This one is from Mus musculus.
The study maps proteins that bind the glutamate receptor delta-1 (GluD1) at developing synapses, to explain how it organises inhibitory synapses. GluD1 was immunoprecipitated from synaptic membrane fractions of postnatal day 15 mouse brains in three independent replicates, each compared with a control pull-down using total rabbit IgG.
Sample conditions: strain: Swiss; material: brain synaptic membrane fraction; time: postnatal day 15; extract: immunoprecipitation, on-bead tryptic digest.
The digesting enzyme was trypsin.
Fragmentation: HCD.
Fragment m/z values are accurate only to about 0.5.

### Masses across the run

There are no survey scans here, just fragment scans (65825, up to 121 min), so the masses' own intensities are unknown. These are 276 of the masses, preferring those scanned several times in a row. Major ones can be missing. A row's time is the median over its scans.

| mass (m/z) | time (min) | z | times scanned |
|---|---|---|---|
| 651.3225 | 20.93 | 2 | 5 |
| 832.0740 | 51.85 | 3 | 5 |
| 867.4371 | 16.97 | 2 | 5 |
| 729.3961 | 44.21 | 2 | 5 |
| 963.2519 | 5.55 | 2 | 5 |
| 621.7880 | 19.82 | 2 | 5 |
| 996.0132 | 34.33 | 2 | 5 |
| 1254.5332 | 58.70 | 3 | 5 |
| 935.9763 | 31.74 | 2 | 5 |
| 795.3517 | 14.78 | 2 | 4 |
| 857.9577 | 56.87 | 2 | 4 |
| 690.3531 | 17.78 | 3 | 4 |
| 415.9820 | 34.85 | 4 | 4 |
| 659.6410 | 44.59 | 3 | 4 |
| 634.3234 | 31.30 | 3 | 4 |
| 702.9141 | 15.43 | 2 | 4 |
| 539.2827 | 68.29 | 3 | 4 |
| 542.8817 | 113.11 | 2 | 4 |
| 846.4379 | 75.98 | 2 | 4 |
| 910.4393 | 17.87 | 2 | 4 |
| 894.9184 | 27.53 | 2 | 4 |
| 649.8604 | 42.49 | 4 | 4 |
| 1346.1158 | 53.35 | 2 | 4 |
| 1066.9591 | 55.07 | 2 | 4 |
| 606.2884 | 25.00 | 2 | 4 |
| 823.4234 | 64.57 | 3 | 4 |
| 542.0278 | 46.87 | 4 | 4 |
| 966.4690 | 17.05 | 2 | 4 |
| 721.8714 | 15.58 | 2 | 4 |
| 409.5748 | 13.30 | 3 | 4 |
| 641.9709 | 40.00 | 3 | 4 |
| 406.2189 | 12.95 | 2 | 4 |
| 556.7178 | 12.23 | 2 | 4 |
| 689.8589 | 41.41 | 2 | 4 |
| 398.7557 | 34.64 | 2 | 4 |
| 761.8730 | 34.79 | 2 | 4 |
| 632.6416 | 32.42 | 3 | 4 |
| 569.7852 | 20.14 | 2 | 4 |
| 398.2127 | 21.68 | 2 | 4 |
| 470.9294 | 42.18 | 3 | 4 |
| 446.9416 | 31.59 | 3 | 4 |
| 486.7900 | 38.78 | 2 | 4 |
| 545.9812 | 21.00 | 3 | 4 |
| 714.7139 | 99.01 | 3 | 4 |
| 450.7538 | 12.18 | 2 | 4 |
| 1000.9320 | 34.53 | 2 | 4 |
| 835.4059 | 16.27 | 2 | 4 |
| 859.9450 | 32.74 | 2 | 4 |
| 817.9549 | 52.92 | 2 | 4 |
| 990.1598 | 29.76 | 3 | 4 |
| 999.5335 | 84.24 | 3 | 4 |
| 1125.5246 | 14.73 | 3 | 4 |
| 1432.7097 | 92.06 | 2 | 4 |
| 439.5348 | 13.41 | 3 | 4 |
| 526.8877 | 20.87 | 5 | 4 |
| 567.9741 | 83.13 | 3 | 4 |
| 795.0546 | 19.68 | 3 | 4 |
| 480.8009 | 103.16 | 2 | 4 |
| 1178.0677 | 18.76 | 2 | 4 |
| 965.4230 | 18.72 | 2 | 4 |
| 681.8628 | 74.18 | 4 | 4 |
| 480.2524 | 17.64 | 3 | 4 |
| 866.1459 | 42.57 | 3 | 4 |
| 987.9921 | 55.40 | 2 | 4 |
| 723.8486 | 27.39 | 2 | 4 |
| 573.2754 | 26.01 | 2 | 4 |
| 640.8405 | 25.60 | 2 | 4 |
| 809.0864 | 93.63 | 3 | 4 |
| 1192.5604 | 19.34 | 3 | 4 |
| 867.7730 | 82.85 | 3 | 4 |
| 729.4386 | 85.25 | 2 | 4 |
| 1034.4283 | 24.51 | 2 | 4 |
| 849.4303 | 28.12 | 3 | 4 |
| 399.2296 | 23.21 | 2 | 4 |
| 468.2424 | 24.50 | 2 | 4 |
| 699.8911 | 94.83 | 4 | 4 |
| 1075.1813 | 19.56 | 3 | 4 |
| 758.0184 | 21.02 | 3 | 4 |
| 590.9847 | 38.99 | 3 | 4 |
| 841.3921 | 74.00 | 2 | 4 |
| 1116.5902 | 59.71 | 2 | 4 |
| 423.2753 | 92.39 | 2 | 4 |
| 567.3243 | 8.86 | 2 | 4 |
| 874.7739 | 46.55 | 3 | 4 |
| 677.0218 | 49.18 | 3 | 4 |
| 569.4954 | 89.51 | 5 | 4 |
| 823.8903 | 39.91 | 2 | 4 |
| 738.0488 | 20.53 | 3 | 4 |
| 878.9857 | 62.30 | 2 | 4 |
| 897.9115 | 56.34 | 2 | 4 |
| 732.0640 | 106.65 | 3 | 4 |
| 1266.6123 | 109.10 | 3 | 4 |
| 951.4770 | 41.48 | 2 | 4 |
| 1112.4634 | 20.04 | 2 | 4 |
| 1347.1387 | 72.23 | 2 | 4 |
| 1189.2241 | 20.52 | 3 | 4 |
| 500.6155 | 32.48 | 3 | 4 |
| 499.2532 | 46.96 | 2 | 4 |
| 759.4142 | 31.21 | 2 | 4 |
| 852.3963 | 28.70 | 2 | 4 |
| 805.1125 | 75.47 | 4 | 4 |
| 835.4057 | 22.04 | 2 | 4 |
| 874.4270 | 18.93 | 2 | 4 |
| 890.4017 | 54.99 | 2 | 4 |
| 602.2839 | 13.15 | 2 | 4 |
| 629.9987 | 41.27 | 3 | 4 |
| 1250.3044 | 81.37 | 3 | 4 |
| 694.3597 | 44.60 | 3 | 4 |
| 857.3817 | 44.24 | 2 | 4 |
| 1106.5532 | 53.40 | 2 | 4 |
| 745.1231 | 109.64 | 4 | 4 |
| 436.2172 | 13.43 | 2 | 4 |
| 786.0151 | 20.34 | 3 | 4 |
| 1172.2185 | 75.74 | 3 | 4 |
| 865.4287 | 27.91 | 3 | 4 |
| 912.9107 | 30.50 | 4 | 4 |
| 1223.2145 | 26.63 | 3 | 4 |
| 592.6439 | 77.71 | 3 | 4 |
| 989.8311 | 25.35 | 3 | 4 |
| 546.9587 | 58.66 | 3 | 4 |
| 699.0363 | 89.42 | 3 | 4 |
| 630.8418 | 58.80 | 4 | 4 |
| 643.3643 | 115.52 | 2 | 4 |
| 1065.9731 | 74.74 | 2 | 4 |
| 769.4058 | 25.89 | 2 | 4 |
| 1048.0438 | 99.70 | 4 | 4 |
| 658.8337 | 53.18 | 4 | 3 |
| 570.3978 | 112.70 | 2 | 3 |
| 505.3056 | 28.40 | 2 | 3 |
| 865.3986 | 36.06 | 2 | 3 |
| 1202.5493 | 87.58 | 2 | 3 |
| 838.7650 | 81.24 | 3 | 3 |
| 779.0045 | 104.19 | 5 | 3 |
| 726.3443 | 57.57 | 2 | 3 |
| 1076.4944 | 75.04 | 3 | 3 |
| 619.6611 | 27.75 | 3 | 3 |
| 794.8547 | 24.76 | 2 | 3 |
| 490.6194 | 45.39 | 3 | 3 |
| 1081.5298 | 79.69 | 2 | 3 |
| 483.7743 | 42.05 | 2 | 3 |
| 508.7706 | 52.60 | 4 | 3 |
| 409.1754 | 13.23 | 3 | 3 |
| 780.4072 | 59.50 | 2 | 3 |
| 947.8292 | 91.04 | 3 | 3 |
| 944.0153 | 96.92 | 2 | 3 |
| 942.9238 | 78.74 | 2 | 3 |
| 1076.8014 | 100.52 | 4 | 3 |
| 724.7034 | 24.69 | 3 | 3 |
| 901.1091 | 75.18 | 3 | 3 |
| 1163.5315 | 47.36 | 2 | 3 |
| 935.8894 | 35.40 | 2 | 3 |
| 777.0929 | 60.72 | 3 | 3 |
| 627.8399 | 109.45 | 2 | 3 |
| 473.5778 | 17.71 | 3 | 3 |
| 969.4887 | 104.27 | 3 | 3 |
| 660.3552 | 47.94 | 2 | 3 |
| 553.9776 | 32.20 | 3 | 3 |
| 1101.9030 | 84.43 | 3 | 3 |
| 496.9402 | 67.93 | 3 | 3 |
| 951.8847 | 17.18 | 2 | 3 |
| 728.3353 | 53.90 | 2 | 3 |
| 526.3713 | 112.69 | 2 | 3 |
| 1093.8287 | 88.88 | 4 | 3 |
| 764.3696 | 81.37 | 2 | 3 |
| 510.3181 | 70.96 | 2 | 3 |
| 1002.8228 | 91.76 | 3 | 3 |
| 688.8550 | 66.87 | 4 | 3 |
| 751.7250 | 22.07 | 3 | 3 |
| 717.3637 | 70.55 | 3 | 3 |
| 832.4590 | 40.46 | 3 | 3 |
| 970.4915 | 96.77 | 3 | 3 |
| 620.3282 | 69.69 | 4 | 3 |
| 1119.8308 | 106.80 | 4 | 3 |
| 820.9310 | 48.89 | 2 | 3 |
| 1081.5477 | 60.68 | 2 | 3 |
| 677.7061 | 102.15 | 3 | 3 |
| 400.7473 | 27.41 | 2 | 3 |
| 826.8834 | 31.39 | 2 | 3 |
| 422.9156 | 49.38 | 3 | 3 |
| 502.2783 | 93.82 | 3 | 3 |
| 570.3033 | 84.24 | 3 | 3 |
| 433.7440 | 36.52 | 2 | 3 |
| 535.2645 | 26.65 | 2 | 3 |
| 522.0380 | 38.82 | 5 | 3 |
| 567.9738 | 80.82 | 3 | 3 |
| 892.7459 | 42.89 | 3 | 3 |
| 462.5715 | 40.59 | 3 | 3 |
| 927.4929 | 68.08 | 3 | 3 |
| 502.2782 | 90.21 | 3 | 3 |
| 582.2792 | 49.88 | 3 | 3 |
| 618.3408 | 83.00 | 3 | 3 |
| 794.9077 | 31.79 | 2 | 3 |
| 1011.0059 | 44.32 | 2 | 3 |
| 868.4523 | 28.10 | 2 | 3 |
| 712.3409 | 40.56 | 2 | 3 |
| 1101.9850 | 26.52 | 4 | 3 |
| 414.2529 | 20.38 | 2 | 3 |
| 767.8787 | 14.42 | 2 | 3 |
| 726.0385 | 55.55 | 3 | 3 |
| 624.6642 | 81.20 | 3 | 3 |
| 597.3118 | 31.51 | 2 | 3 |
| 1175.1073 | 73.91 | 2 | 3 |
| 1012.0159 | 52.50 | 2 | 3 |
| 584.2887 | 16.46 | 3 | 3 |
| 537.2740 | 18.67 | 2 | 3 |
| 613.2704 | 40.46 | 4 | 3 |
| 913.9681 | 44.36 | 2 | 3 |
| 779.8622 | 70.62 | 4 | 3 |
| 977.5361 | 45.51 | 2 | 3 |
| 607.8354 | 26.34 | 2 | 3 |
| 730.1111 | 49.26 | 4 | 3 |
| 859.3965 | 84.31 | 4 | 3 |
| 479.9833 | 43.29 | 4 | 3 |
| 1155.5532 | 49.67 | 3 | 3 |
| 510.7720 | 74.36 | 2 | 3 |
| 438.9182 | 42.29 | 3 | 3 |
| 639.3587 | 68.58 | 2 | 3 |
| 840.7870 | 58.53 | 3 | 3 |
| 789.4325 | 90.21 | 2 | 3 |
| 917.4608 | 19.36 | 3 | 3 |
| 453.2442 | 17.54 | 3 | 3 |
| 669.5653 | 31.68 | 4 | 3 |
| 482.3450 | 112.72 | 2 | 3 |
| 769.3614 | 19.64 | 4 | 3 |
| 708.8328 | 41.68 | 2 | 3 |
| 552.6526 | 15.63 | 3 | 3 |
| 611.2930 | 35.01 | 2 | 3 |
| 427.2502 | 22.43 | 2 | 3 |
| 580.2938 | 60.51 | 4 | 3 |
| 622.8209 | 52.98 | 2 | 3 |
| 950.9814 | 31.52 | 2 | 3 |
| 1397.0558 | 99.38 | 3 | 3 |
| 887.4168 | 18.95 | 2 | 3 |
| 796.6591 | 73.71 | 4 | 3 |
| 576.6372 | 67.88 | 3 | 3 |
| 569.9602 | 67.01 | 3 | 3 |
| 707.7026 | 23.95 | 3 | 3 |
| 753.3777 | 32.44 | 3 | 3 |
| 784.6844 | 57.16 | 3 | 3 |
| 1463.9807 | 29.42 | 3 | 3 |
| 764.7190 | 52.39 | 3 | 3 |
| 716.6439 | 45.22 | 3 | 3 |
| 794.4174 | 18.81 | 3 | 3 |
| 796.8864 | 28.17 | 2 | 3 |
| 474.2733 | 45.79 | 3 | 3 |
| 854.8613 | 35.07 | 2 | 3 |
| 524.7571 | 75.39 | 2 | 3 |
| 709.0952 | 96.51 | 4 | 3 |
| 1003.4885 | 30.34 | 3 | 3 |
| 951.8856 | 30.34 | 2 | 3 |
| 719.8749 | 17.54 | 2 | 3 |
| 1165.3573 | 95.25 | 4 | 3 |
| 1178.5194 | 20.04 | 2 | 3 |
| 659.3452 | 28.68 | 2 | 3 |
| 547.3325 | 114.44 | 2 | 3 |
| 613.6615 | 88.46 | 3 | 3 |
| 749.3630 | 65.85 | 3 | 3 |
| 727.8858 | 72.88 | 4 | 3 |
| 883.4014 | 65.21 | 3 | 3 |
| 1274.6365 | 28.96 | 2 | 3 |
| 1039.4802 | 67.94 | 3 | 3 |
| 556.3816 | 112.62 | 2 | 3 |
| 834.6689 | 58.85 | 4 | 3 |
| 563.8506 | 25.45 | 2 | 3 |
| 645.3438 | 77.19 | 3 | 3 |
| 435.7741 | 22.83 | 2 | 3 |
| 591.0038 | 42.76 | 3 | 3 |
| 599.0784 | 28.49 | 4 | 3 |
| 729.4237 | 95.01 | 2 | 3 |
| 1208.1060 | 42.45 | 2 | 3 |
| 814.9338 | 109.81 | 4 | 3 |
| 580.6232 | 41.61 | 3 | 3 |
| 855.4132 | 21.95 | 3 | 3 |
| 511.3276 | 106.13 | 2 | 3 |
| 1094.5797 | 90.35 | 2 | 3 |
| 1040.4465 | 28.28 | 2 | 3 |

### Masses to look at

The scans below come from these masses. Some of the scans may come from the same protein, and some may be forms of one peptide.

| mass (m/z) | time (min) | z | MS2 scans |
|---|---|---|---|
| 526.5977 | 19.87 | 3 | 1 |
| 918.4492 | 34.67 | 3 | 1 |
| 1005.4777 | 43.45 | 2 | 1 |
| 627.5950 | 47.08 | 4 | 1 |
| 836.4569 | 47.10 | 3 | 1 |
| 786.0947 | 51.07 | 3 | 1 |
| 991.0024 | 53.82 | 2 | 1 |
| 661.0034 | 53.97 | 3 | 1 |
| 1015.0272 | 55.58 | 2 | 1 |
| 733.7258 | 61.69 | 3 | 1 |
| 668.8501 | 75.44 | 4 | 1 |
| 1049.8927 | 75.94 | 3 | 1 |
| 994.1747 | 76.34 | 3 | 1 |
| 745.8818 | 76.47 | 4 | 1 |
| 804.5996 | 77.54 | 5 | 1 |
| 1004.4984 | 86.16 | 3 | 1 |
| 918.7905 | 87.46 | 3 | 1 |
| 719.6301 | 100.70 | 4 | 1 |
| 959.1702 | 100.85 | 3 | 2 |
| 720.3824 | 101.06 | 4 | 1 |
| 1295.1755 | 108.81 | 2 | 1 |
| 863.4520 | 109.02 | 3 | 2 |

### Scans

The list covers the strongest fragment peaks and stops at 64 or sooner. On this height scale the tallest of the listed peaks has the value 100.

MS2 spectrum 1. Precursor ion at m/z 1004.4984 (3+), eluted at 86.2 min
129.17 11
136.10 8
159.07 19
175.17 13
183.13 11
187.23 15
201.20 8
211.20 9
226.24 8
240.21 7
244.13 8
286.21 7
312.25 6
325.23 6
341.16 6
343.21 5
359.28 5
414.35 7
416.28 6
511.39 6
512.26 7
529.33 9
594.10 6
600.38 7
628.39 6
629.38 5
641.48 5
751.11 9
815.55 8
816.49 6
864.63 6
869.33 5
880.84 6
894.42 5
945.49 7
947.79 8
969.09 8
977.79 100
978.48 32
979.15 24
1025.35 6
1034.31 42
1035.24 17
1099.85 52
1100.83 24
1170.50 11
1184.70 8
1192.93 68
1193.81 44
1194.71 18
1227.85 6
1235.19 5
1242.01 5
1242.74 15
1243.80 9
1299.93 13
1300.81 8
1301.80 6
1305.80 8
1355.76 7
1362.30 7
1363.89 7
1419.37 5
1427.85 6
Annotated peaks:
| m/z | ion |
|---|---|
| 159.07 | immonium W |
| 175.17 | y1 |
| 414.35 | b4 |
| 512.26 | b5-NH3 |
| 529.33 | b5 |
| 628.39 | b6 |
| 751.11 | y13++ |
| 815.55 | y14++ |
| 945.49 | b8 |
| 977.79 | y17++ |
| 1034.31 | y18++ |
| 1099.85 | y19++ |
| 1192.93 | y20++ |
| 1242.01 | y21++ |
| 1299.93 | y22++ |
| 1363.89 | y23++ |
| 1419.37 | b25++ |
Proposed peptide: LGDQDVWMLPQVEWQPGETLRGTAER
Est. probability: 90%
From: Large ribosomal subunit protein mL46 (Mrpl46, Q9EQI8)

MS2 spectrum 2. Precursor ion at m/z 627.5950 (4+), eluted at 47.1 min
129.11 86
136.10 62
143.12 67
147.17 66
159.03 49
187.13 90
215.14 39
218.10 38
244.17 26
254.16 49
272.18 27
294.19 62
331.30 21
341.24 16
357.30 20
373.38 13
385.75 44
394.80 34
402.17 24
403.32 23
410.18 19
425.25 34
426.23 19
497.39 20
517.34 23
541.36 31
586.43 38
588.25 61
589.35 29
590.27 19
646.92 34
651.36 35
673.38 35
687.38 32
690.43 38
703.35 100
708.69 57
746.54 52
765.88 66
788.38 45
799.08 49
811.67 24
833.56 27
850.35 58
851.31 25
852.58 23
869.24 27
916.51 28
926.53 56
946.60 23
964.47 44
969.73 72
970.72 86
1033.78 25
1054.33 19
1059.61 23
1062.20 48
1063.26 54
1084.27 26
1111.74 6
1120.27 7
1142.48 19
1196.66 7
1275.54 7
Annotated peaks:
| m/z | ion |
|---|---|
| 129.11 | y1-H2O |
| 147.17 | y1 |
| 187.13 | a2 |
| 215.14 | b2 |
| 218.10 | y2 |
| 244.17 | a3 |
| 254.16 | b3-H2O |
| 272.18 | b3 |
| 331.30 | y3 |
| 357.30 | a4 |
| 373.38 | y7++ |
| 402.17 | y4 |
| 646.92 | y18+++ |
| 708.69 | y20+++ |
| 799.08 | y23+++ |
| 833.56 | y15++ |
| 869.24 | y16++ |
| 969.73 | y18++ |
| 1033.78 | y19++ |
| 1059.61 | y10 |
| 1062.20 | y20++ |
| 1196.66 | y11 |
Proposed peptide: LTGLGQSNAALREHNSILETALAK
Est. probability: 99%
From: Golgin subfamily A member 3 (Golga3, P55937)

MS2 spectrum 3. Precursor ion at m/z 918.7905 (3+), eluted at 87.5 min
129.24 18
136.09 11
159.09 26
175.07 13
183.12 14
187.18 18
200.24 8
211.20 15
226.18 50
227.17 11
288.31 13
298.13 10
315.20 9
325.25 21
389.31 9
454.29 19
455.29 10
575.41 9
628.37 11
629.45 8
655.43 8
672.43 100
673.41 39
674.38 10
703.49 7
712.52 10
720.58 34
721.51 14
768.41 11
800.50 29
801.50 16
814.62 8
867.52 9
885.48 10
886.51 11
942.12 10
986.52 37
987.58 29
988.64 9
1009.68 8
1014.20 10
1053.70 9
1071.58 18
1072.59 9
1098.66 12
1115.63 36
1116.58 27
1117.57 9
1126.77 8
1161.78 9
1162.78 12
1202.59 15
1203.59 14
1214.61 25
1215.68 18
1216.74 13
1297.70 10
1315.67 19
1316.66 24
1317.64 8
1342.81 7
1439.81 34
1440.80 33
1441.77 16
Annotated peaks:
| m/z | ion |
|---|---|
| 159.09 | immonium W |
| 175.07 | y1 |
| 288.31 | y2 |
| 389.31 | y3 |
| 575.41 | y5 |
| 655.43 | y6-NH3 |
| 672.43 | y6 |
| 673.41 | y6 isotope |
| 720.58 | y12++ |
| 800.50 | y7 |
| 801.50 | y7 isotope |
| 867.52 | b8-H2O |
| 885.48 | b8 |
| 986.52 | y8 |
| 987.58 | y8 isotope |
| 1071.58 | b9 |
| 1072.59 | b9 isotope |
| 1115.63 | y9 |
| 1116.58 | y9 isotope |
| 1202.59 | b10 |
| 1203.59 | b10 isotope |
| 1214.61 | y10 |
| 1215.68 | y10 isotope |
| 1297.70 | b11-H2O |
| 1315.67 | b11 |
| 1342.81 | y11 |
| 1439.81 | y12 |
| 1440.80 | y12 isotope |
Proposed peptide: EKLGDQDVWMLPQVEWQPGETLR
Est. probability: 98%
From: Large ribosomal subunit protein mL46 (Mrpl46, Q9EQI8)

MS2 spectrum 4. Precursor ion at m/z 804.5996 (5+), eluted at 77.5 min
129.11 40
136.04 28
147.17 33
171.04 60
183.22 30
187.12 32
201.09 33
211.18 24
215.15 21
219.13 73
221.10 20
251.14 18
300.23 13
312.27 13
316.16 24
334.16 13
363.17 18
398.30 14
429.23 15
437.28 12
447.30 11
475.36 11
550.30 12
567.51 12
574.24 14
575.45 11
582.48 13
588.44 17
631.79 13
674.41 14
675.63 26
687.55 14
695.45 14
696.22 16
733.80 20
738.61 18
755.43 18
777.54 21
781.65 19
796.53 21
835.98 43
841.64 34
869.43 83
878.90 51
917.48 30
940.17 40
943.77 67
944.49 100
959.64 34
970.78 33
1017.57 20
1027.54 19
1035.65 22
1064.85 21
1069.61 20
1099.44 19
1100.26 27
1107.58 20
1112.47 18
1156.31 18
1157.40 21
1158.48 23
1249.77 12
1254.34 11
Annotated peaks:
| m/z | ion |
|---|---|
| 129.11 | y1-H2O |
| 147.17 | y1 |
| 219.13 | a2 |
| 316.16 | b3-H2O |
| 334.16 | b3 |
| 363.17 | y6++ |
| 429.23 | b4-H2O |
| 447.30 | b4 |
| 475.36 | y4 |
| 588.44 | y5 |
| 835.98 | y21+++ |
| 878.90 | y22+++ or y14++ |
| 959.64 | y24+++ |
| 1035.65 | y17++ |
| 1099.44 | y18++ |
| 1112.47 | y28+++ |
| 1156.31 | y19++ |
Proposed peptide: DMSLVHQQMAELEGHLQSVQKERDEMEIHLQSLK picked at isotope +2
Est. probability: 85%
From: Golgin subfamily A member 3 (Golga3, P55937)

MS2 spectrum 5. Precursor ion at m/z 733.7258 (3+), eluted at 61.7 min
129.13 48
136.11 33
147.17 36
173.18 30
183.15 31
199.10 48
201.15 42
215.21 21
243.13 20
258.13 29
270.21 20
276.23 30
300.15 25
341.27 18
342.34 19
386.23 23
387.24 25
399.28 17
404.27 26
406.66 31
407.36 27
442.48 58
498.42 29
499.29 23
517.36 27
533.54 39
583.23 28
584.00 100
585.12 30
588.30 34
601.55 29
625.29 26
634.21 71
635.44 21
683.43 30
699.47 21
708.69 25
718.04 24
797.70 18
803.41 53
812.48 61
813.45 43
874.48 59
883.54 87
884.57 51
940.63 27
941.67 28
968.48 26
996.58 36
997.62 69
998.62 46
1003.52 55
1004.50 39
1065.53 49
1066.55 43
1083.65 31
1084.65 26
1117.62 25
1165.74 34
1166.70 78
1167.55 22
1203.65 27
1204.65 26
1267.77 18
Annotated peaks:
| m/z | ion |
|---|---|
| 129.13 | a1 or y1-H2O |
| 147.17 | y1 |
| 258.13 | y2-H2O |
| 270.21 | b2 |
| 276.23 | y2 |
| 342.34 | b6++ |
| 386.23 | y3-H2O |
| 387.24 | y3-NH3 |
| 399.28 | b3 |
| 404.27 | y3 |
| 406.66 | b7++ |
| 442.48 | b8++ |
| 517.36 | y4 |
| 588.30 | y5 |
| 683.43 | b6 |
| 803.41 | y7 |
| 812.48 | b7 |
| 874.48 | y8 |
| 883.54 | b8 |
| 884.57 | b8 isotope |
| 996.58 | b9 |
| 1003.52 | y9 |
| 1004.50 | y9 isotope |
| 1083.65 | b10 |
| 1084.65 | b10 isotope |
| 1203.65 | y11 |
| 1204.65 | y11 isotope |
Proposed peptide: RLEGQVEALSLEASQALQEK
Est. probability: 99%
From: Golgin subfamily A member 3 (Golga3, P55937)

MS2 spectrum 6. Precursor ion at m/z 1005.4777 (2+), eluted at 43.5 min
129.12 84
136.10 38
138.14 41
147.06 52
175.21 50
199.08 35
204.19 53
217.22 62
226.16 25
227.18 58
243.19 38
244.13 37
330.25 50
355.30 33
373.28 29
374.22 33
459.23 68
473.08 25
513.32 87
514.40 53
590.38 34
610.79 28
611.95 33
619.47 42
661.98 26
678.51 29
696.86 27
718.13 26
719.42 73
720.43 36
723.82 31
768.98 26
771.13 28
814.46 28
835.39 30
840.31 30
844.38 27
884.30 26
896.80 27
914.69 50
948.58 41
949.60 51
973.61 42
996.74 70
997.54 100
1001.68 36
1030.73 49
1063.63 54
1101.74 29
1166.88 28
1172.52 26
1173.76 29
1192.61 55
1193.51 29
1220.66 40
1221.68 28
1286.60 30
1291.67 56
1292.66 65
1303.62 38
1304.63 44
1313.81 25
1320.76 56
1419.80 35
Annotated peaks:
| m/z | ion |
|---|---|
| 129.12 | y1-H2O |
| 147.06 | y1 |
| 199.08 | b2-H2O |
| 217.22 | b2 |
| 330.25 | b3 |
| 373.28 | y3-NH3 |
| 459.23 | b4 |
| 590.38 | b5 |
| 619.47 | y5 |
| 835.39 | y7 |
| 840.31 | y14++ |
| 948.58 | y8 |
| 1063.63 | y9 |
| 1192.61 | y10 |
| 1193.51 | y10 isotope |
| 1320.76 | y11 |
| 1419.80 | y12 |
Proposed peptide: SELEMVQEDLSETQKDK picked at isotope +1
Est. probability: 99%
From: Golgin subfamily A member 3 (Golga3, P55937)

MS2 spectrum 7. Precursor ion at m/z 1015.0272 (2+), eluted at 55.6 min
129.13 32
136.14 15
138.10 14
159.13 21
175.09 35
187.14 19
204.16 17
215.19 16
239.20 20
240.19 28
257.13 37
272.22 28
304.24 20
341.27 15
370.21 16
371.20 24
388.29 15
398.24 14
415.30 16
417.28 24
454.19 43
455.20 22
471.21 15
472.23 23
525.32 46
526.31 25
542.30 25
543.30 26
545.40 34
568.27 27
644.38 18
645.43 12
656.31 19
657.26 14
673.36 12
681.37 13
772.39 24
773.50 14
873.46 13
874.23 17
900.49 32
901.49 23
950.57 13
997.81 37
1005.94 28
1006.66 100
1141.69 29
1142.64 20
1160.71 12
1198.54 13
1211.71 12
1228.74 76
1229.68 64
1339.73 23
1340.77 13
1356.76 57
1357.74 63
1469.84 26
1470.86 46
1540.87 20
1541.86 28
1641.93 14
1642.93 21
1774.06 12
Annotated peaks:
| m/z | ion |
|---|---|
| 175.09 | y1 |
| 239.20 | b2-H2O |
| 240.19 | b2-NH3 |
| 257.13 | b2 |
| 304.24 | y2 |
| 370.21 | b3-H2O |
| 371.20 | b3-NH3 |
| 388.29 | b3 |
| 417.28 | y3 |
| 471.21 | b4-H2O |
| 472.23 | b4-NH3 |
| 542.30 | b5-H2O |
| 543.30 | b5-NH3 |
| 545.40 | y4 |
| 644.38 | y5 |
| 656.31 | b6-NH3 |
| 673.36 | b6 |
| 772.39 | y6 |
| 773.50 | y6 isotope |
| 900.49 | y7 |
| 901.49 | y7 isotope |
| 1005.94 | prec-H2O++ |
| 1141.69 | y9 |
| 1142.64 | y9 isotope |
| 1211.71 | y10-NH3 |
| 1228.74 | y10 |
| 1229.68 | y10 isotope |
| 1339.73 | y11-NH3 |
| 1340.77 | y11-NH3 isotope |
| 1356.76 | y11 |
| 1357.74 | a12 |
| 1469.84 | y12 |
| 1540.87 | y13 |
| 1641.93 | y14 |
Proposed peptide: QQMTALQSQLQQVQLER
Est. probability: 99%
From: Golgin subfamily A member 3 (Golga3, P55937)

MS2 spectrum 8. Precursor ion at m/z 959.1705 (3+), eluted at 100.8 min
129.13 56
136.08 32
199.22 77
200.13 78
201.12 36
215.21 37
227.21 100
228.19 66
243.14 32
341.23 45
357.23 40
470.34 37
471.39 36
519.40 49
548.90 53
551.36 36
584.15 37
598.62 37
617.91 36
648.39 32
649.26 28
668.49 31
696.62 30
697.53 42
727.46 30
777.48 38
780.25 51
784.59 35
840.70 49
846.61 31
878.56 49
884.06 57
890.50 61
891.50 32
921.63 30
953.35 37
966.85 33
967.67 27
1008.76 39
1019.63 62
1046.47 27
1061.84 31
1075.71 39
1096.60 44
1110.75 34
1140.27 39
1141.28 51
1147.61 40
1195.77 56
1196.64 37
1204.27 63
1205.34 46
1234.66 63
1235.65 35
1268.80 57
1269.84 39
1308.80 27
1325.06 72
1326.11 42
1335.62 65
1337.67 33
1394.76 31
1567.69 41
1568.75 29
Annotated peaks:
| m/z | ion |
|---|---|
| 129.13 | y1-H2O |
| 199.22 | a2 |
| 227.21 | b2 |
| 519.40 | y4 |
| 548.90 | b9++ |
| 598.62 | b10++ |
| 648.39 | y5 |
| 668.49 | y11++ |
| 696.62 | b12-H2O++ |
| 777.48 | y6 |
| 784.59 | y13++ |
| 884.06 | y22+++ |
| 890.50 | y7 |
| 891.50 | y7 isotope |
| 921.63 | y23+++ |
| 953.35 | prec-H2O+++ |
| 1019.63 | y8 |
| 1075.71 | y18++ |
| 1096.60 | b9 |
| 1140.27 | y19++ |
| 1147.61 | y9 |
| 1195.77 | b10 |
| 1196.64 | b10 isotope |
| 1204.27 | y20++ |
| 1234.66 | y10 |
| 1235.65 | y10 isotope |
| 1268.80 | y21++ |
| 1308.80 | b11 |
| 1325.06 | y22++ |
| 1335.62 | y11 |
| 1567.69 | y13 |
| 1568.75 | y13 isotope |
Proposed peptide: ILLEKELQEVITMTSQELEESREK
Est. probability: 99%
From: Golgin subfamily A member 3 (Golga3, P55937)

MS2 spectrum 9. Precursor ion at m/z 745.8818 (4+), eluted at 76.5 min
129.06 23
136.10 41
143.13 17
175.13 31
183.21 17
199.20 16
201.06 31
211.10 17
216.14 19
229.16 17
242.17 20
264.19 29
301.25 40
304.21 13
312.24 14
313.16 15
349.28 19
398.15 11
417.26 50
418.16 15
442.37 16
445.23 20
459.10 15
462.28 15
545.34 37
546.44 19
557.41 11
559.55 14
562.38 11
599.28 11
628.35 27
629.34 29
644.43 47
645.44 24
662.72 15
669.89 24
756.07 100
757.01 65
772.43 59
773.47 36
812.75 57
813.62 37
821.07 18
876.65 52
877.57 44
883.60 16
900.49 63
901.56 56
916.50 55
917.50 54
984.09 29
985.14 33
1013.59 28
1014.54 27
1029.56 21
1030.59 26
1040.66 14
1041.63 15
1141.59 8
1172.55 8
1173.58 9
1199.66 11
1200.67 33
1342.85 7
Annotated peaks:
| m/z | ion |
|---|---|
| 175.13 | y1 |
| 304.21 | y2 |
| 313.16 | b3-H2O |
| 398.15 | b7++ |
| 417.26 | y3 |
| 418.16 | y3 isotope |
| 545.34 | y4 |
| 644.43 | y5 |
| 645.44 | y5 isotope |
| 669.89 | b11++ |
| 756.07 | b13++ |
| 772.43 | y6 |
| 773.47 | y6 isotope |
| 812.75 | b14++ or b21+++ |
| 876.65 | b15++ |
| 900.49 | y7 |
| 984.09 | b17++ |
| 1013.59 | y8 |
| 1040.66 | b18++ |
| 1141.59 | y9 |
Proposed peptide: DNTVHDLRQQMTALQSQLQQVQLER picked at isotope +1
Est. probability: 90%
From: Golgin subfamily A member 3 (Golga3, P55937)

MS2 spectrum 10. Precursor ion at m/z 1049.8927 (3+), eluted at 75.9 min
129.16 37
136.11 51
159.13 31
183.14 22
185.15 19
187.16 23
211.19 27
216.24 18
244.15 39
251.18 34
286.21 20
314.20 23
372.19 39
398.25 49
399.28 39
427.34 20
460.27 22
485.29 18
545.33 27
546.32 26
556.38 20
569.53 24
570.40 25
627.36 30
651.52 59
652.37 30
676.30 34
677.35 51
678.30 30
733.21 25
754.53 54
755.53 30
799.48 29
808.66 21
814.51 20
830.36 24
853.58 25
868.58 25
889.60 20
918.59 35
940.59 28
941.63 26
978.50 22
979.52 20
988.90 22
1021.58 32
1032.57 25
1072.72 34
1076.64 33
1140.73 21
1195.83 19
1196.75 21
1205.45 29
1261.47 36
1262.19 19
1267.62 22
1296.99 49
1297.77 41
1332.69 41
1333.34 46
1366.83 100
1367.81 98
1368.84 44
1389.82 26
Annotated peaks:
| m/z | ion |
|---|---|
| 129.16 | y1-H2O |
| 216.24 | a2 |
| 244.15 | b2 |
| 314.20 | b6++ |
| 372.19 | b3 |
| 485.29 | b4 |
| 556.38 | b5 |
| 627.36 | b6 |
| 868.58 | b8 |
| 978.50 | b9-H2O |
| 1076.64 | y10 |
| 1140.73 | y20++ |
| 1195.83 | y21-H2O++ |
| 1261.47 | y22++ |
| 1296.99 | y23++ |
| 1332.69 | y24++ |
Proposed peptide: DQQLAALQQEHLDVIKQLTSTQEALQAK
Est. probability: 90%
From: Golgin subfamily A member 3 (Golga3, P55937)

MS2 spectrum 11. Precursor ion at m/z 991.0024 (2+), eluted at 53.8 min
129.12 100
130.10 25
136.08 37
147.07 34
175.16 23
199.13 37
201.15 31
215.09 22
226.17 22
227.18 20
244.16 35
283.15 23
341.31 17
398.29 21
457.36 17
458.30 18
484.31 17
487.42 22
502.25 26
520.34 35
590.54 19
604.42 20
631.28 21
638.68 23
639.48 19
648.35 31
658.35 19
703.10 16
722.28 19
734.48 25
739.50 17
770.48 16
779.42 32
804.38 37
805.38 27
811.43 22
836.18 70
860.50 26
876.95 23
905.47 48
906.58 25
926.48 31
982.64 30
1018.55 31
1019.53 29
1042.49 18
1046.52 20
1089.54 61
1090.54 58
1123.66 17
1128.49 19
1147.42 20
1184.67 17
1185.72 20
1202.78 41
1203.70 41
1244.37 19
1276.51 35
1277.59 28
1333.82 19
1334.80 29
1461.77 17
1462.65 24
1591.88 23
Annotated peaks:
| m/z | ion |
|---|---|
| 129.12 | y1-H2O |
| 147.07 | y1 |
| 502.25 | b4-H2O |
| 520.34 | b4 |
| 604.42 | y5 |
| 631.28 | b5-NH3 |
| 648.35 | b5 |
| 658.35 | y6-NH3 or y12-H2O++ |
| 779.42 | b6 |
| 804.38 | y7 |
| 905.47 | y8 |
| 906.58 | y8 isotope |
| 1018.55 | y9 |
| 1089.54 | y10 |
| 1184.67 | y11-H2O |
| 1185.72 | y11-NH3 |
| 1202.78 | y11 |
| 1333.82 | y12 |
| 1461.77 | y13 |
Proposed peptide: FDKEQMIALTEANETLK
Est. probability: 99%
From: Golgin subfamily A member 3 (Golga3, P55937)

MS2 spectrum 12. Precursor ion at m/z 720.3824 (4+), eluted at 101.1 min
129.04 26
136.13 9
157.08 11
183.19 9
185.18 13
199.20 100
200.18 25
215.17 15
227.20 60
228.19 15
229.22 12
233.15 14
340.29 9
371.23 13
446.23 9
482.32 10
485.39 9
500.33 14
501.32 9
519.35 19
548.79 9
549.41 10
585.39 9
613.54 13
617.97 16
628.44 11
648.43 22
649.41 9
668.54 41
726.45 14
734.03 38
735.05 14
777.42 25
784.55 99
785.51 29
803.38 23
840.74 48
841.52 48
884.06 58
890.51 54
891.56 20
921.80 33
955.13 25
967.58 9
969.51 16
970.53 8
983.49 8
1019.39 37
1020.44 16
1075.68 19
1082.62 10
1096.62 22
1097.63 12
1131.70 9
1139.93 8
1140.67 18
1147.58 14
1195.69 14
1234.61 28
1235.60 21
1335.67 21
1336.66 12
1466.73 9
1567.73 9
Annotated peaks:
| m/z | ion |
|---|---|
| 129.04 | y1-H2O |
| 199.20 | a2 |
| 227.20 | b2 |
| 340.29 | b3 |
| 519.35 | y4 |
| 548.79 | b9++ |
| 617.97 | y10++ |
| 648.43 | y5 |
| 649.41 | y5 isotope |
| 668.54 | y11++ |
| 726.45 | b6 |
| 734.03 | y12++ |
| 777.42 | y6 |
| 784.55 | y13++ |
| 803.38 | y20+++ |
| 840.74 | y14++ |
| 884.06 | y22+++ |
| 890.51 | y7 |
| 891.56 | y7 isotope |
| 921.80 | y23+++ |
| 955.13 | y16++ |
| 967.58 | b8 |
| 1019.39 | y8 or y17++ |
| 1075.68 | y18++ |
| 1096.62 | b9 |
| 1097.63 | b9 isotope |
| 1147.58 | y9 |
| 1195.69 | b10 |
| 1234.61 | y10 |
| 1235.60 | y10 isotope |
| 1335.67 | y11 |
| 1336.66 | y11 isotope |
| 1466.73 | y12 |
| 1567.73 | y13 |
Proposed peptide: ILLEKELQEVITMTSQELEESREK picked at isotope +3
Est. probability: 99%
From: Golgin subfamily A member 3 (Golga3, P55937)

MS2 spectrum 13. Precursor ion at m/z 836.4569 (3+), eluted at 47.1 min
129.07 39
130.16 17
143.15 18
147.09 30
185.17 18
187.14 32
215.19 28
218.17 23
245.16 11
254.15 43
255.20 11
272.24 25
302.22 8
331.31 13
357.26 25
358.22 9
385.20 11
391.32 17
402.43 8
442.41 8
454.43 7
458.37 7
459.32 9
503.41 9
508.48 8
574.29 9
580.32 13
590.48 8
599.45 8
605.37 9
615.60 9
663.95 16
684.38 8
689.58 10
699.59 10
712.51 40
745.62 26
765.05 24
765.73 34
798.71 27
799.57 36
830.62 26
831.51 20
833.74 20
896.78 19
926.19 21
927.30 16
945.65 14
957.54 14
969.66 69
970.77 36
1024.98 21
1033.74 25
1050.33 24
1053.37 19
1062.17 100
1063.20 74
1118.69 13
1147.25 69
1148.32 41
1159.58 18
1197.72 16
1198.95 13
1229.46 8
The same neutral mass as scan 2, at another charge and at about the same time. Recurring here: scan 2's y1, y2, y3, y4, y15++, y18++, y19++ and y20++.
Annotated peaks:
| m/z | ion |
|---|---|
| 129.07 | y1-H2O |
| 147.09 | y1 |
| 187.14 | a2 |
| 215.19 | b2 |
| 218.17 | y2 |
| 254.15 | b3-H2O |
| 272.24 | b3 |
| 331.31 | y3 |
| 357.26 | a4 |
| 385.20 | b4 |
| 402.43 | y4 |
| 442.41 | b5 |
| 503.41 | y5 |
| 689.58 | y19+++ |
| 745.62 | y7 |
| 830.62 | prec-H2O+++ |
| 833.74 | y15++ |
| 926.19 | y17++ |
| 945.65 | y9 |
| 969.66 | y18++ |
| 1033.74 | y19++ |
| 1062.17 | y20++ |
| 1118.69 | y21++ |
| 1147.25 | y22++ |
| 1197.72 | y23++ |
Proposed peptide: LTGLGQSNAALREHNSILETALAK
Est. probability: 99%
From: Golgin subfamily A member 3 (Golga3, P55937)

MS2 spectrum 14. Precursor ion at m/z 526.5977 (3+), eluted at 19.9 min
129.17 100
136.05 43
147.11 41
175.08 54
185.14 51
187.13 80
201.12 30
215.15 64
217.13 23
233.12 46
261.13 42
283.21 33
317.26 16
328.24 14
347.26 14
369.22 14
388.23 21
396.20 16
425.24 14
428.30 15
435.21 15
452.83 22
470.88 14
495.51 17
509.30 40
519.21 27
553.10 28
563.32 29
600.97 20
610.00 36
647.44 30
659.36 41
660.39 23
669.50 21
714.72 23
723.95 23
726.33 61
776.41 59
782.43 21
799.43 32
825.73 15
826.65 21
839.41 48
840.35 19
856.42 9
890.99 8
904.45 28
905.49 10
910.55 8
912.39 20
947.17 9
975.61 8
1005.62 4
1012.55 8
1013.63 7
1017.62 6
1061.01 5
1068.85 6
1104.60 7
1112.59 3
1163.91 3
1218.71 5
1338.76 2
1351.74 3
Annotated peaks:
| m/z | ion |
|---|---|
| 175.08 | y1 |
| 233.12 | a2 |
| 261.13 | b2 |
| 317.26 | y3 |
| 369.22 | y10+++ |
| 388.23 | y4 |
| 452.83 | y8++ |
| 509.30 | y9++ |
| 519.21 | y5 |
| 553.10 | y10++ |
| 600.97 | y11-H2O++ |
| 610.00 | y11++ |
| 647.44 | y6 |
| 659.36 | y12++ |
| 723.95 | y13++ |
| 776.41 | y7 |
| 904.45 | y8 |
| 905.49 | y8 isotope |
| 1017.62 | y9 |
| 1104.60 | y10 |
| 1218.71 | y11 |
Proposed peptide: MEVNSLKEQMAAAR
Est. probability: 99%
From: Golgin subfamily A member 3 (Golga3, P55937)

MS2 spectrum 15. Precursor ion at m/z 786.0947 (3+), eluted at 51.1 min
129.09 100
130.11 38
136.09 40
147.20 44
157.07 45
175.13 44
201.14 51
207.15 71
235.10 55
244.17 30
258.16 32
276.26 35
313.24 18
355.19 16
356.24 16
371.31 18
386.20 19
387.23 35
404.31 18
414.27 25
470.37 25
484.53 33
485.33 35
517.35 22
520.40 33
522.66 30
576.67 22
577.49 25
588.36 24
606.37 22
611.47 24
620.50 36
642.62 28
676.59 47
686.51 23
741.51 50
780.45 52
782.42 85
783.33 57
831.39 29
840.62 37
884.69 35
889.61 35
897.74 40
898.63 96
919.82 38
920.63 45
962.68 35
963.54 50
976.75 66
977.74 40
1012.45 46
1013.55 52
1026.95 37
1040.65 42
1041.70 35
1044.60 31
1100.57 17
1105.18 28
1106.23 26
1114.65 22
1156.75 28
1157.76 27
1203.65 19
Annotated peaks:
| m/z | ion |
|---|---|
| 129.09 | a1 or y1-H2O |
| 147.20 | y1 |
| 157.07 | b2++ |
| 276.26 | y2 |
| 313.24 | b2 |
| 386.20 | y3-H2O |
| 404.31 | y3 |
| 414.27 | b11+++ |
| 517.35 | y4 |
| 520.40 | b9++ |
| 576.67 | b10++ |
| 588.36 | y5 |
| 611.47 | b11-H2O++ |
| 620.50 | b11++ |
| 741.51 | b13++ |
| 884.69 | b16++ |
| 919.82 | b17++ |
| 976.75 | b18++ |
| 1040.65 | b19++ |
| 1100.57 | y20++ |
| 1105.18 | b20++ |
| 1203.65 | y11 |
Proposed peptide: RRLEGQVEALSLEASQALQEK picked at isotope +1
Est. probability: 99%
From: Golgin subfamily A member 3 (Golga3, P55937)

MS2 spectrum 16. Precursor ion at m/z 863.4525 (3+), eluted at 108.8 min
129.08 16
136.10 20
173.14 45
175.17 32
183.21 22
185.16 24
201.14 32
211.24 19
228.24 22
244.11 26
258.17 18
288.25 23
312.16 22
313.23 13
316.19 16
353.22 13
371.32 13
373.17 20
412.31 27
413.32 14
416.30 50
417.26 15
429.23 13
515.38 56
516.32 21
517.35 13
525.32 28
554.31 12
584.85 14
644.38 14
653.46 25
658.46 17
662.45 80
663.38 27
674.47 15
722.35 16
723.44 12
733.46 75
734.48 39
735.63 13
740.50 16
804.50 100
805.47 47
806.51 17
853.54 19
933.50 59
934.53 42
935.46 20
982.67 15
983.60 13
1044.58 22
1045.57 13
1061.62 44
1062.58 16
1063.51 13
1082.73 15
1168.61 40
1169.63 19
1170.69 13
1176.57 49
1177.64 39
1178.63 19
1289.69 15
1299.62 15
Annotated peaks:
| m/z | ion |
|---|---|
| 175.17 | y1 |
| 185.16 | b2 |
| 258.17 | y4++ |
| 288.25 | y2 |
| 412.31 | b4 |
| 416.30 | y3 |
| 417.26 | y3 isotope |
| 515.38 | y4 |
| 516.32 | y4 isotope |
| 525.32 | b5 |
| 584.85 | b11++ |
| 644.38 | y5-H2O |
| 653.46 | b6 |
| 662.45 | y5 |
| 663.38 | y5 isotope |
| 733.46 | y6 |
| 734.48 | y6 isotope |
| 740.50 | b7 |
| 804.50 | y7 |
| 805.47 | y7 isotope |
| 853.54 | b8 |
| 933.50 | y8 |
| 934.53 | y8 isotope |
| 982.67 | b9 |
| 1044.58 | y9-NH3 |
| 1045.57 | y9-NH3 isotope |
| 1061.62 | y9 |
| 1062.58 | y9 isotope |
| 1168.61 | b11 |
| 1169.63 | b11 isotope |
| 1176.57 | y10 |
| 1177.64 | y10 isotope |
| 1289.69 | y11 |
| 1299.62 | b12 |
Proposed peptide: IAVQLQSIEADMLDQEAAFVQIR
Est. probability: 99%
From: Golgin subfamily A member 3 (Golga3, P55937)

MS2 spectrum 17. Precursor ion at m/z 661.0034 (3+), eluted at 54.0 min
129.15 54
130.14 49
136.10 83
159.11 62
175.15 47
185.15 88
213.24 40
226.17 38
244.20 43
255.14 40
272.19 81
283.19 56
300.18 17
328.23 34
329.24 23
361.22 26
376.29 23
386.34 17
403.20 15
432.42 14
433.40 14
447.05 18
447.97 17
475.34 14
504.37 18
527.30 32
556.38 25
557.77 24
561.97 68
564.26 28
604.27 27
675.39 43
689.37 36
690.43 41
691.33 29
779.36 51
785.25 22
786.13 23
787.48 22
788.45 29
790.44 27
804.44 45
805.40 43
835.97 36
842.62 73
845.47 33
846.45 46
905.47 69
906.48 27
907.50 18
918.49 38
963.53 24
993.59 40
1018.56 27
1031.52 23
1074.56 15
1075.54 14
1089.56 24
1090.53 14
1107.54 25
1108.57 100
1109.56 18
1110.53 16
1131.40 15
Same neutral mass as scan 11, at another charge and at about the same time. The peaks in common include that scan's b6, y5, y7, y8, y9 and y10.
Annotated peaks:
| m/z | ion |
|---|---|
| 129.15 | y1-H2O |
| 361.22 | y3 |
| 447.05 | b7++ |
| 604.27 | y5 |
| 675.39 | y6 |
| 689.37 | b12++ |
| 779.36 | b6 |
| 804.44 | y7 |
| 905.47 | y8 |
| 906.48 | y8 isotope |
| 963.53 | b8 |
| 1018.56 | y9 |
| 1089.56 | y10 |
| 1090.53 | y10 isotope |
Proposed peptide: FDKEQMIALTEANETLK
Est. probability: 99%
From: Golgin subfamily A member 3 (Golga3, P55937)

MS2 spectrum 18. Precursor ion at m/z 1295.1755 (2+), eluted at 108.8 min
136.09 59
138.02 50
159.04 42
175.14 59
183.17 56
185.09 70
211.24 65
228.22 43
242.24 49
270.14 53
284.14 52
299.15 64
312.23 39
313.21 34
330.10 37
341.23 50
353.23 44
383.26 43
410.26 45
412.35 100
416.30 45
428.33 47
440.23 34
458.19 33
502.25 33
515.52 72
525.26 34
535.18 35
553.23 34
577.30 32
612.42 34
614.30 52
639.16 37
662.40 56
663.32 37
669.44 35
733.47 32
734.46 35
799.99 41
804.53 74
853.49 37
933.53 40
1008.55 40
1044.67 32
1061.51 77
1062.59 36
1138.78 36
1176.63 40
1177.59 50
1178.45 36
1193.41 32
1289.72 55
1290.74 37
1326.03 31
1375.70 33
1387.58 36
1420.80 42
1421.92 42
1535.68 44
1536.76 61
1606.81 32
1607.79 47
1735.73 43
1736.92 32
Annotated peaks:
| m/z | ion |
|---|---|
| 175.14 | y1 |
| 185.09 | b2 |
| 270.14 | y2-H2O |
| 284.14 | b3 |
| 412.35 | b4 |
| 416.30 | y3 |
| 515.52 | y4 |
| 525.26 | b5 |
| 662.40 | y5 |
| 733.47 | y6 |
| 804.53 | y7 |
| 853.49 | b8 |
| 933.53 | y8 |
| 1061.51 | y9 |
| 1062.59 | y9 isotope |
| 1176.63 | y10 |
| 1289.72 | y11 |
| 1290.74 | y11 isotope |
| 1420.80 | y12 |
| 1421.92 | y12 isotope |
| 1535.68 | y13 |
| 1606.81 | y14 |
| 1735.73 | y15 |
| 1736.92 | y15 isotope |
Proposed peptide: IAVQLQSIEADMLDQEAAFVQIR picked at isotope +1
Est. probability: 99%
From: Golgin subfamily A member 3 (Golga3, P55937)

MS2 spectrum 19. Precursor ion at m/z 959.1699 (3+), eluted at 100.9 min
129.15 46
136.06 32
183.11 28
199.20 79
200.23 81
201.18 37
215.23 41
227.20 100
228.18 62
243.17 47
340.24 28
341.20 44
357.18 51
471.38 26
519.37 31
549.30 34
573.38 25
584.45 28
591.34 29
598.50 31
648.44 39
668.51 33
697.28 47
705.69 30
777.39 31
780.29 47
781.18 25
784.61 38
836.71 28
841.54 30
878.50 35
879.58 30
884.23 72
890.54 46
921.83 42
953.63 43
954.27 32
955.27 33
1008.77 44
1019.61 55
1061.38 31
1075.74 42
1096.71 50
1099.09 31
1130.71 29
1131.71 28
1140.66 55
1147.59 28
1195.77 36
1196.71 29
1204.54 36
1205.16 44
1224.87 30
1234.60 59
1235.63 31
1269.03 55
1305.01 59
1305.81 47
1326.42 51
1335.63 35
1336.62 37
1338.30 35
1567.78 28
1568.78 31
Same precursor as scan 8 and at about the same time. The peaks in common include scan 8's y11, y11++, y13, y13++, y18++, y20++, y21++ and y23+++.
Annotated peaks:
| m/z | ion |
|---|---|
| 129.15 | y1-H2O |
| 199.20 | a2 |
| 227.20 | b2 |
| 340.24 | b3 |
| 519.37 | y4 |
| 598.50 | b10++ |
| 648.44 | y5 |
| 668.51 | y11++ |
| 705.69 | b12++ |
| 777.39 | y6 |
| 784.61 | y13++ |
| 890.54 | y7 |
| 921.83 | y23+++ |
| 953.63 | prec-H2O+++ |
| 955.27 | y16++ |
| 1019.61 | y8 |
| 1075.74 | y18++ |
| 1096.71 | b9 |
| 1147.59 | y9 |
| 1195.77 | b10 |
| 1196.71 | b10 isotope |
| 1204.54 | y20++ |
| 1234.60 | y10 |
| 1235.63 | y10 isotope |
| 1269.03 | y21++ |
| 1335.63 | y11 |
| 1567.78 | y13 |
| 1568.78 | y13 isotope |
Proposed peptide: ILLEKELQEVITMTSQELEESREK
Est. probability: 99%
From: Golgin subfamily A member 3 (Golga3, P55937)

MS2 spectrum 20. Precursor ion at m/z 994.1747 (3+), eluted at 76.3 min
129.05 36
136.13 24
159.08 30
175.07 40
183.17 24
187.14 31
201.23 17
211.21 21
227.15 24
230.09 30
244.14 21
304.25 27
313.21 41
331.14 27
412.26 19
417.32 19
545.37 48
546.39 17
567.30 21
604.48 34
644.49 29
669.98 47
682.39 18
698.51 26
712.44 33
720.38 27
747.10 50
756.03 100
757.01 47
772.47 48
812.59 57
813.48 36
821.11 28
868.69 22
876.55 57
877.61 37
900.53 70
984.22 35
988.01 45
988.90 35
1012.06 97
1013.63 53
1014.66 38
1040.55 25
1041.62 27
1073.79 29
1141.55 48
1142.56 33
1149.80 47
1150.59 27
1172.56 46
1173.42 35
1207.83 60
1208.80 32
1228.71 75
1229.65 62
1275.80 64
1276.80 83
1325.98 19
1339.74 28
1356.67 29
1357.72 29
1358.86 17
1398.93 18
Annotated peaks:
| m/z | ion |
|---|---|
| 175.07 | y1 |
| 230.09 | b2 |
| 304.25 | y2 |
| 331.14 | b3 |
| 412.26 | b4-H2O |
| 417.32 | y3 |
| 545.37 | y4 |
| 546.39 | y4 isotope |
| 567.30 | b5 |
| 604.48 | b10++ |
| 644.49 | y5 |
| 669.98 | b11++ |
| 682.39 | b6 |
| 720.38 | b12++ |
| 756.03 | b13++ |
| 772.47 | y6 |
| 812.59 | b14++ |
| 876.55 | b15++ |
| 900.53 | y7 |
| 984.22 | b17++ |
| 988.01 | prec-H2O+++ |
| 1013.63 | y8 |
| 1014.66 | y8 isotope |
| 1040.55 | b18++ |
| 1141.55 | y9 |
| 1142.56 | y9 isotope |
| 1149.80 | y19++ |
| 1228.71 | y10 |
| 1229.65 | y10 isotope |
| 1275.80 | y21++ |
| 1339.74 | y11-NH3 |
| 1356.67 | y11 |
| 1357.72 | y11 isotope |
Proposed peptide: DNTVHDLRQQMTALQSQLQQVQLER picked at isotope +1
Est. probability: 99%
From: Golgin subfamily A member 3 (Golga3, P55937)

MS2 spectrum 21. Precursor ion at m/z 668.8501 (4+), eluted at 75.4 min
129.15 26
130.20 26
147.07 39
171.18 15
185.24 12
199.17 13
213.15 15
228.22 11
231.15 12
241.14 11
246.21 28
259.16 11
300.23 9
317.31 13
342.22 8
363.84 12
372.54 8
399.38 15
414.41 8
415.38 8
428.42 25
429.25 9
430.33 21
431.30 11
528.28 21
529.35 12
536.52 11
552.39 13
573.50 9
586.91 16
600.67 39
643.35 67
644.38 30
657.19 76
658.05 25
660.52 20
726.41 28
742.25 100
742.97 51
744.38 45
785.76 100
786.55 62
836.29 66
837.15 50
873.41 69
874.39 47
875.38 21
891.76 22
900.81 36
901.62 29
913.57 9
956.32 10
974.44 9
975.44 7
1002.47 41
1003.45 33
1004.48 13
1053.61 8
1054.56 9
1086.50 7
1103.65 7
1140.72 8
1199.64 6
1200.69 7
Annotated peaks:
| m/z | ion |
|---|---|
| 129.15 | a1 or y1-H2O |
| 130.20 | y1-NH3 |
| 147.07 | y1 |
| 228.22 | y2-H2O |
| 246.21 | y2 |
| 300.23 | y3-NH3 |
| 317.31 | y3 |
| 372.54 | b6++ |
| 399.38 | b3 |
| 430.33 | y4 |
| 528.28 | b4 |
| 552.39 | b9++ |
| 600.67 | y16+++ or y10++ |
| 643.35 | b5 |
| 644.38 | b5 isotope |
| 657.19 | y11++ |
| 726.41 | b6-H2O |
| 742.25 | y13++ |
| 744.38 | b6 |
| 785.76 | y14++ |
| 836.29 | y15++ |
| 873.41 | b7 |
| 874.39 | b7 isotope |
| 891.76 | y16-H2O++ |
| 900.81 | y16++ |
| 913.57 | b16-H2O++ |
| 974.44 | a8 |
| 1002.47 | b8 |
| 1003.45 | b8 isotope |
| 1053.61 | y9-NH3 |
| 1086.50 | b9-NH3 |
| 1103.65 | b9 |
| 1199.64 | y10 |
Proposed peptide: RLEEDTEETSGLLEQLRQDLAVK
Est. probability: 99%
From: Golgin subfamily A member 3 (Golga3, P55937)

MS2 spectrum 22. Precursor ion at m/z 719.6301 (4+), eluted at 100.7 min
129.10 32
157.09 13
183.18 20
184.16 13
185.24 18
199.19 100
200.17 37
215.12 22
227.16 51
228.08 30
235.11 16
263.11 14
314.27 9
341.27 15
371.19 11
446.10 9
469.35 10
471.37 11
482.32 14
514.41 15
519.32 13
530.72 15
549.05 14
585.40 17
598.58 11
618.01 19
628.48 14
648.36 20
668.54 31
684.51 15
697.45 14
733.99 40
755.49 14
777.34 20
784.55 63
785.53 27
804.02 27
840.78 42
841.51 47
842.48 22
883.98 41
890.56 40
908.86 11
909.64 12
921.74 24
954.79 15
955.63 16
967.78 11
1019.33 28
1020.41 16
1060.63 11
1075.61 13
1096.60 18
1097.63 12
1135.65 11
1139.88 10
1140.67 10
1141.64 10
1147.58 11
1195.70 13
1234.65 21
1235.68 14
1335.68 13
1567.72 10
The same neutral mass as scan 8, in a different charge state and at about the same time. The peaks in common include that scan's y10, y11, y11++, y13, y13++, y18++, y22+++ and y23+++.
Annotated peaks:
| m/z | ion |
|---|---|
| 129.10 | y1-H2O |
| 199.19 | a2 |
| 227.16 | b2 |
| 469.35 | b4 |
| 519.32 | y4 |
| 549.05 | b9++ |
| 598.58 | b10++ |
| 618.01 | y10++ |
| 648.36 | y5 |
| 668.54 | y11++ |
| 733.99 | y12++ |
| 777.34 | y6 |
| 784.55 | y13++ |
| 840.78 | y14++ |
| 883.98 | y22+++ |
| 890.56 | y15++ or y7 |
| 921.74 | y23+++ |
| 1019.33 | y17++ or y8 |
| 1075.61 | y18++ |
| 1096.60 | b9 |
| 1097.63 | b9 isotope |
| 1147.58 | y9 |
| 1195.70 | b10 |
| 1234.65 | y10 |
| 1235.68 | y10 isotope |
| 1335.68 | y11 |
| 1567.72 | y13 |
Proposed peptide: ILLEKELQEVITMTSQELEESREK
Est. probability: 99%
From: Golgin subfamily A member 3 (Golga3, P55937)

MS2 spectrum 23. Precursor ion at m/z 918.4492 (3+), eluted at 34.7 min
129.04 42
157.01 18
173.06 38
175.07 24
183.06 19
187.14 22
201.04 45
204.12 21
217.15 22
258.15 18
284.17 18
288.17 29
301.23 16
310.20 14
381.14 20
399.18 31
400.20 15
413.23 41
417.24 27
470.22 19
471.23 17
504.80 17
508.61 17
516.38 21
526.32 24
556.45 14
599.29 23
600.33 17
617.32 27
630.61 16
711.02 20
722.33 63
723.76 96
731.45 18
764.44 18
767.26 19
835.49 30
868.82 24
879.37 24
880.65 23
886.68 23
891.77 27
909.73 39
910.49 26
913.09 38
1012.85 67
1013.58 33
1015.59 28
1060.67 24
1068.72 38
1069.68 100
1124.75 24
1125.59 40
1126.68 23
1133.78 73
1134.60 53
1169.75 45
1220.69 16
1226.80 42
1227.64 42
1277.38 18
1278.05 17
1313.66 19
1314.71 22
Annotated peaks:
| m/z | ion |
|---|---|
| 129.04 | y1-H2O |
| 173.06 | a2 |
| 183.06 | b2-H2O |
| 201.04 | b2 |
| 258.15 | y2-H2O |
| 284.17 | b3-H2O |
| 399.18 | b4-H2O |
| 413.23 | y3 |
| 417.24 | b4 |
| 470.22 | b5-H2O |
| 526.32 | y4 |
| 599.29 | b6-H2O |
| 617.32 | b6 |
| 722.33 | y6 |
| 764.44 | b14++ |
| 891.77 | y17++ |
| 1012.85 | y19++ |
| 1068.72 | y10 |
| 1124.75 | y21-H2O++ |
| 1125.59 | y11 |
| 1126.68 | y11 isotope |
| 1133.78 | y21++ |
| 1226.80 | y12 or y23++ |
| 1277.38 | y24++ |
| 1313.66 | y13 |
Proposed peptide: EATDAELNQLRAQSTGGSSDPVLHEK
Est. probability: 99%
From: Golgin subfamily A member 3 (Golga3, P55937)

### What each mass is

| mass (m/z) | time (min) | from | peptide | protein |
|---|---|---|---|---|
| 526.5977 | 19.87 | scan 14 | MEVNSLKEQMAAAR | Golga3 |
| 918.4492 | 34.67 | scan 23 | EATDAELNQLRAQSTGGSSDPVLHEK | Golga3 |
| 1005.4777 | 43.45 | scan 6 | SELEMVQEDLSETQKDK picked at isotope +1 | Golga3 |
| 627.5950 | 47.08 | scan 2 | LTGLGQSNAALREHNSILETALAK | Golga3 |
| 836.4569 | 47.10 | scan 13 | LTGLGQSNAALREHNSILETALAK | Golga3 |
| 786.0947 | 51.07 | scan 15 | RRLEGQVEALSLEASQALQEK picked at isotope +1 | Golga3 |
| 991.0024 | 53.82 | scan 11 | FDKEQMIALTEANETLK | Golga3 |
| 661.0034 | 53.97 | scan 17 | FDKEQMIALTEANETLK | Golga3 |
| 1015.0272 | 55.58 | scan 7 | QQMTALQSQLQQVQLER | Golga3 |
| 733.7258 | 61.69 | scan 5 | RLEGQVEALSLEASQALQEK | Golga3 |
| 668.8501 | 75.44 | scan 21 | RLEEDTEETSGLLEQLRQDLAVK | Golga3 |
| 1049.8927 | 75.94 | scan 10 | DQQLAALQQEHLDVIKQLTSTQEALQAK | Golga3 |
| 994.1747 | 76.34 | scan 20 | DNTVHDLRQQMTALQSQLQQVQLER picked at isotope +1 | Golga3 |
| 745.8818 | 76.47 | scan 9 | DNTVHDLRQQMTALQSQLQQVQLER picked at isotope +1 | Golga3 |
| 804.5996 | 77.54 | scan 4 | DMSLVHQQMAELEGHLQSVQKERDEMEIHLQSLK picked at isotope +2 | Golga3 |
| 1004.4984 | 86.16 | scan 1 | LGDQDVWMLPQVEWQPGETLRGTAER | Mrpl46 |
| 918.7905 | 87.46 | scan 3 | EKLGDQDVWMLPQVEWQPGETLR | Mrpl46 |
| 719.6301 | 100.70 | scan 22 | ILLEKELQEVITMTSQELEESREK | Golga3 |
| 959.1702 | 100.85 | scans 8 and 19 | ILLEKELQEVITMTSQELEESREK | Golga3 |
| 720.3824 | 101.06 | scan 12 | ILLEKELQEVITMTSQELEESREK picked at isotope +3 | Golga3 |
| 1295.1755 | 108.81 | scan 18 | IAVQLQSIEADMLDQEAAFVQIR picked at isotope +1 | Golga3 |
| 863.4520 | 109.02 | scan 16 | IAVQLQSIEADMLDQEAAFVQIR | Golga3 |

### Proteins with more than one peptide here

- Scans 1 and 3: 2 peptides of Large ribosomal subunit protein mL46 (Mrpl46, Q9EQI8). These scans cover residues 161-188 of its 283 residues.
- Scans 2, 4, 5, 6, 7, 8, 9, 10, 11, 12, 13, 14, 15, 16, 17, 18, 19, 20, 21, 22 and 23: 14 peptides of Golgin subfamily A member 3 (Golga3, P55937). These scans cover residues 411-431, 526-550, 634-656, 705-732, 794-816, 903-953, 1014-1039, 1055-1078, 1117-1140, 1182-1195 and 1326-1342 of its 1487 residues.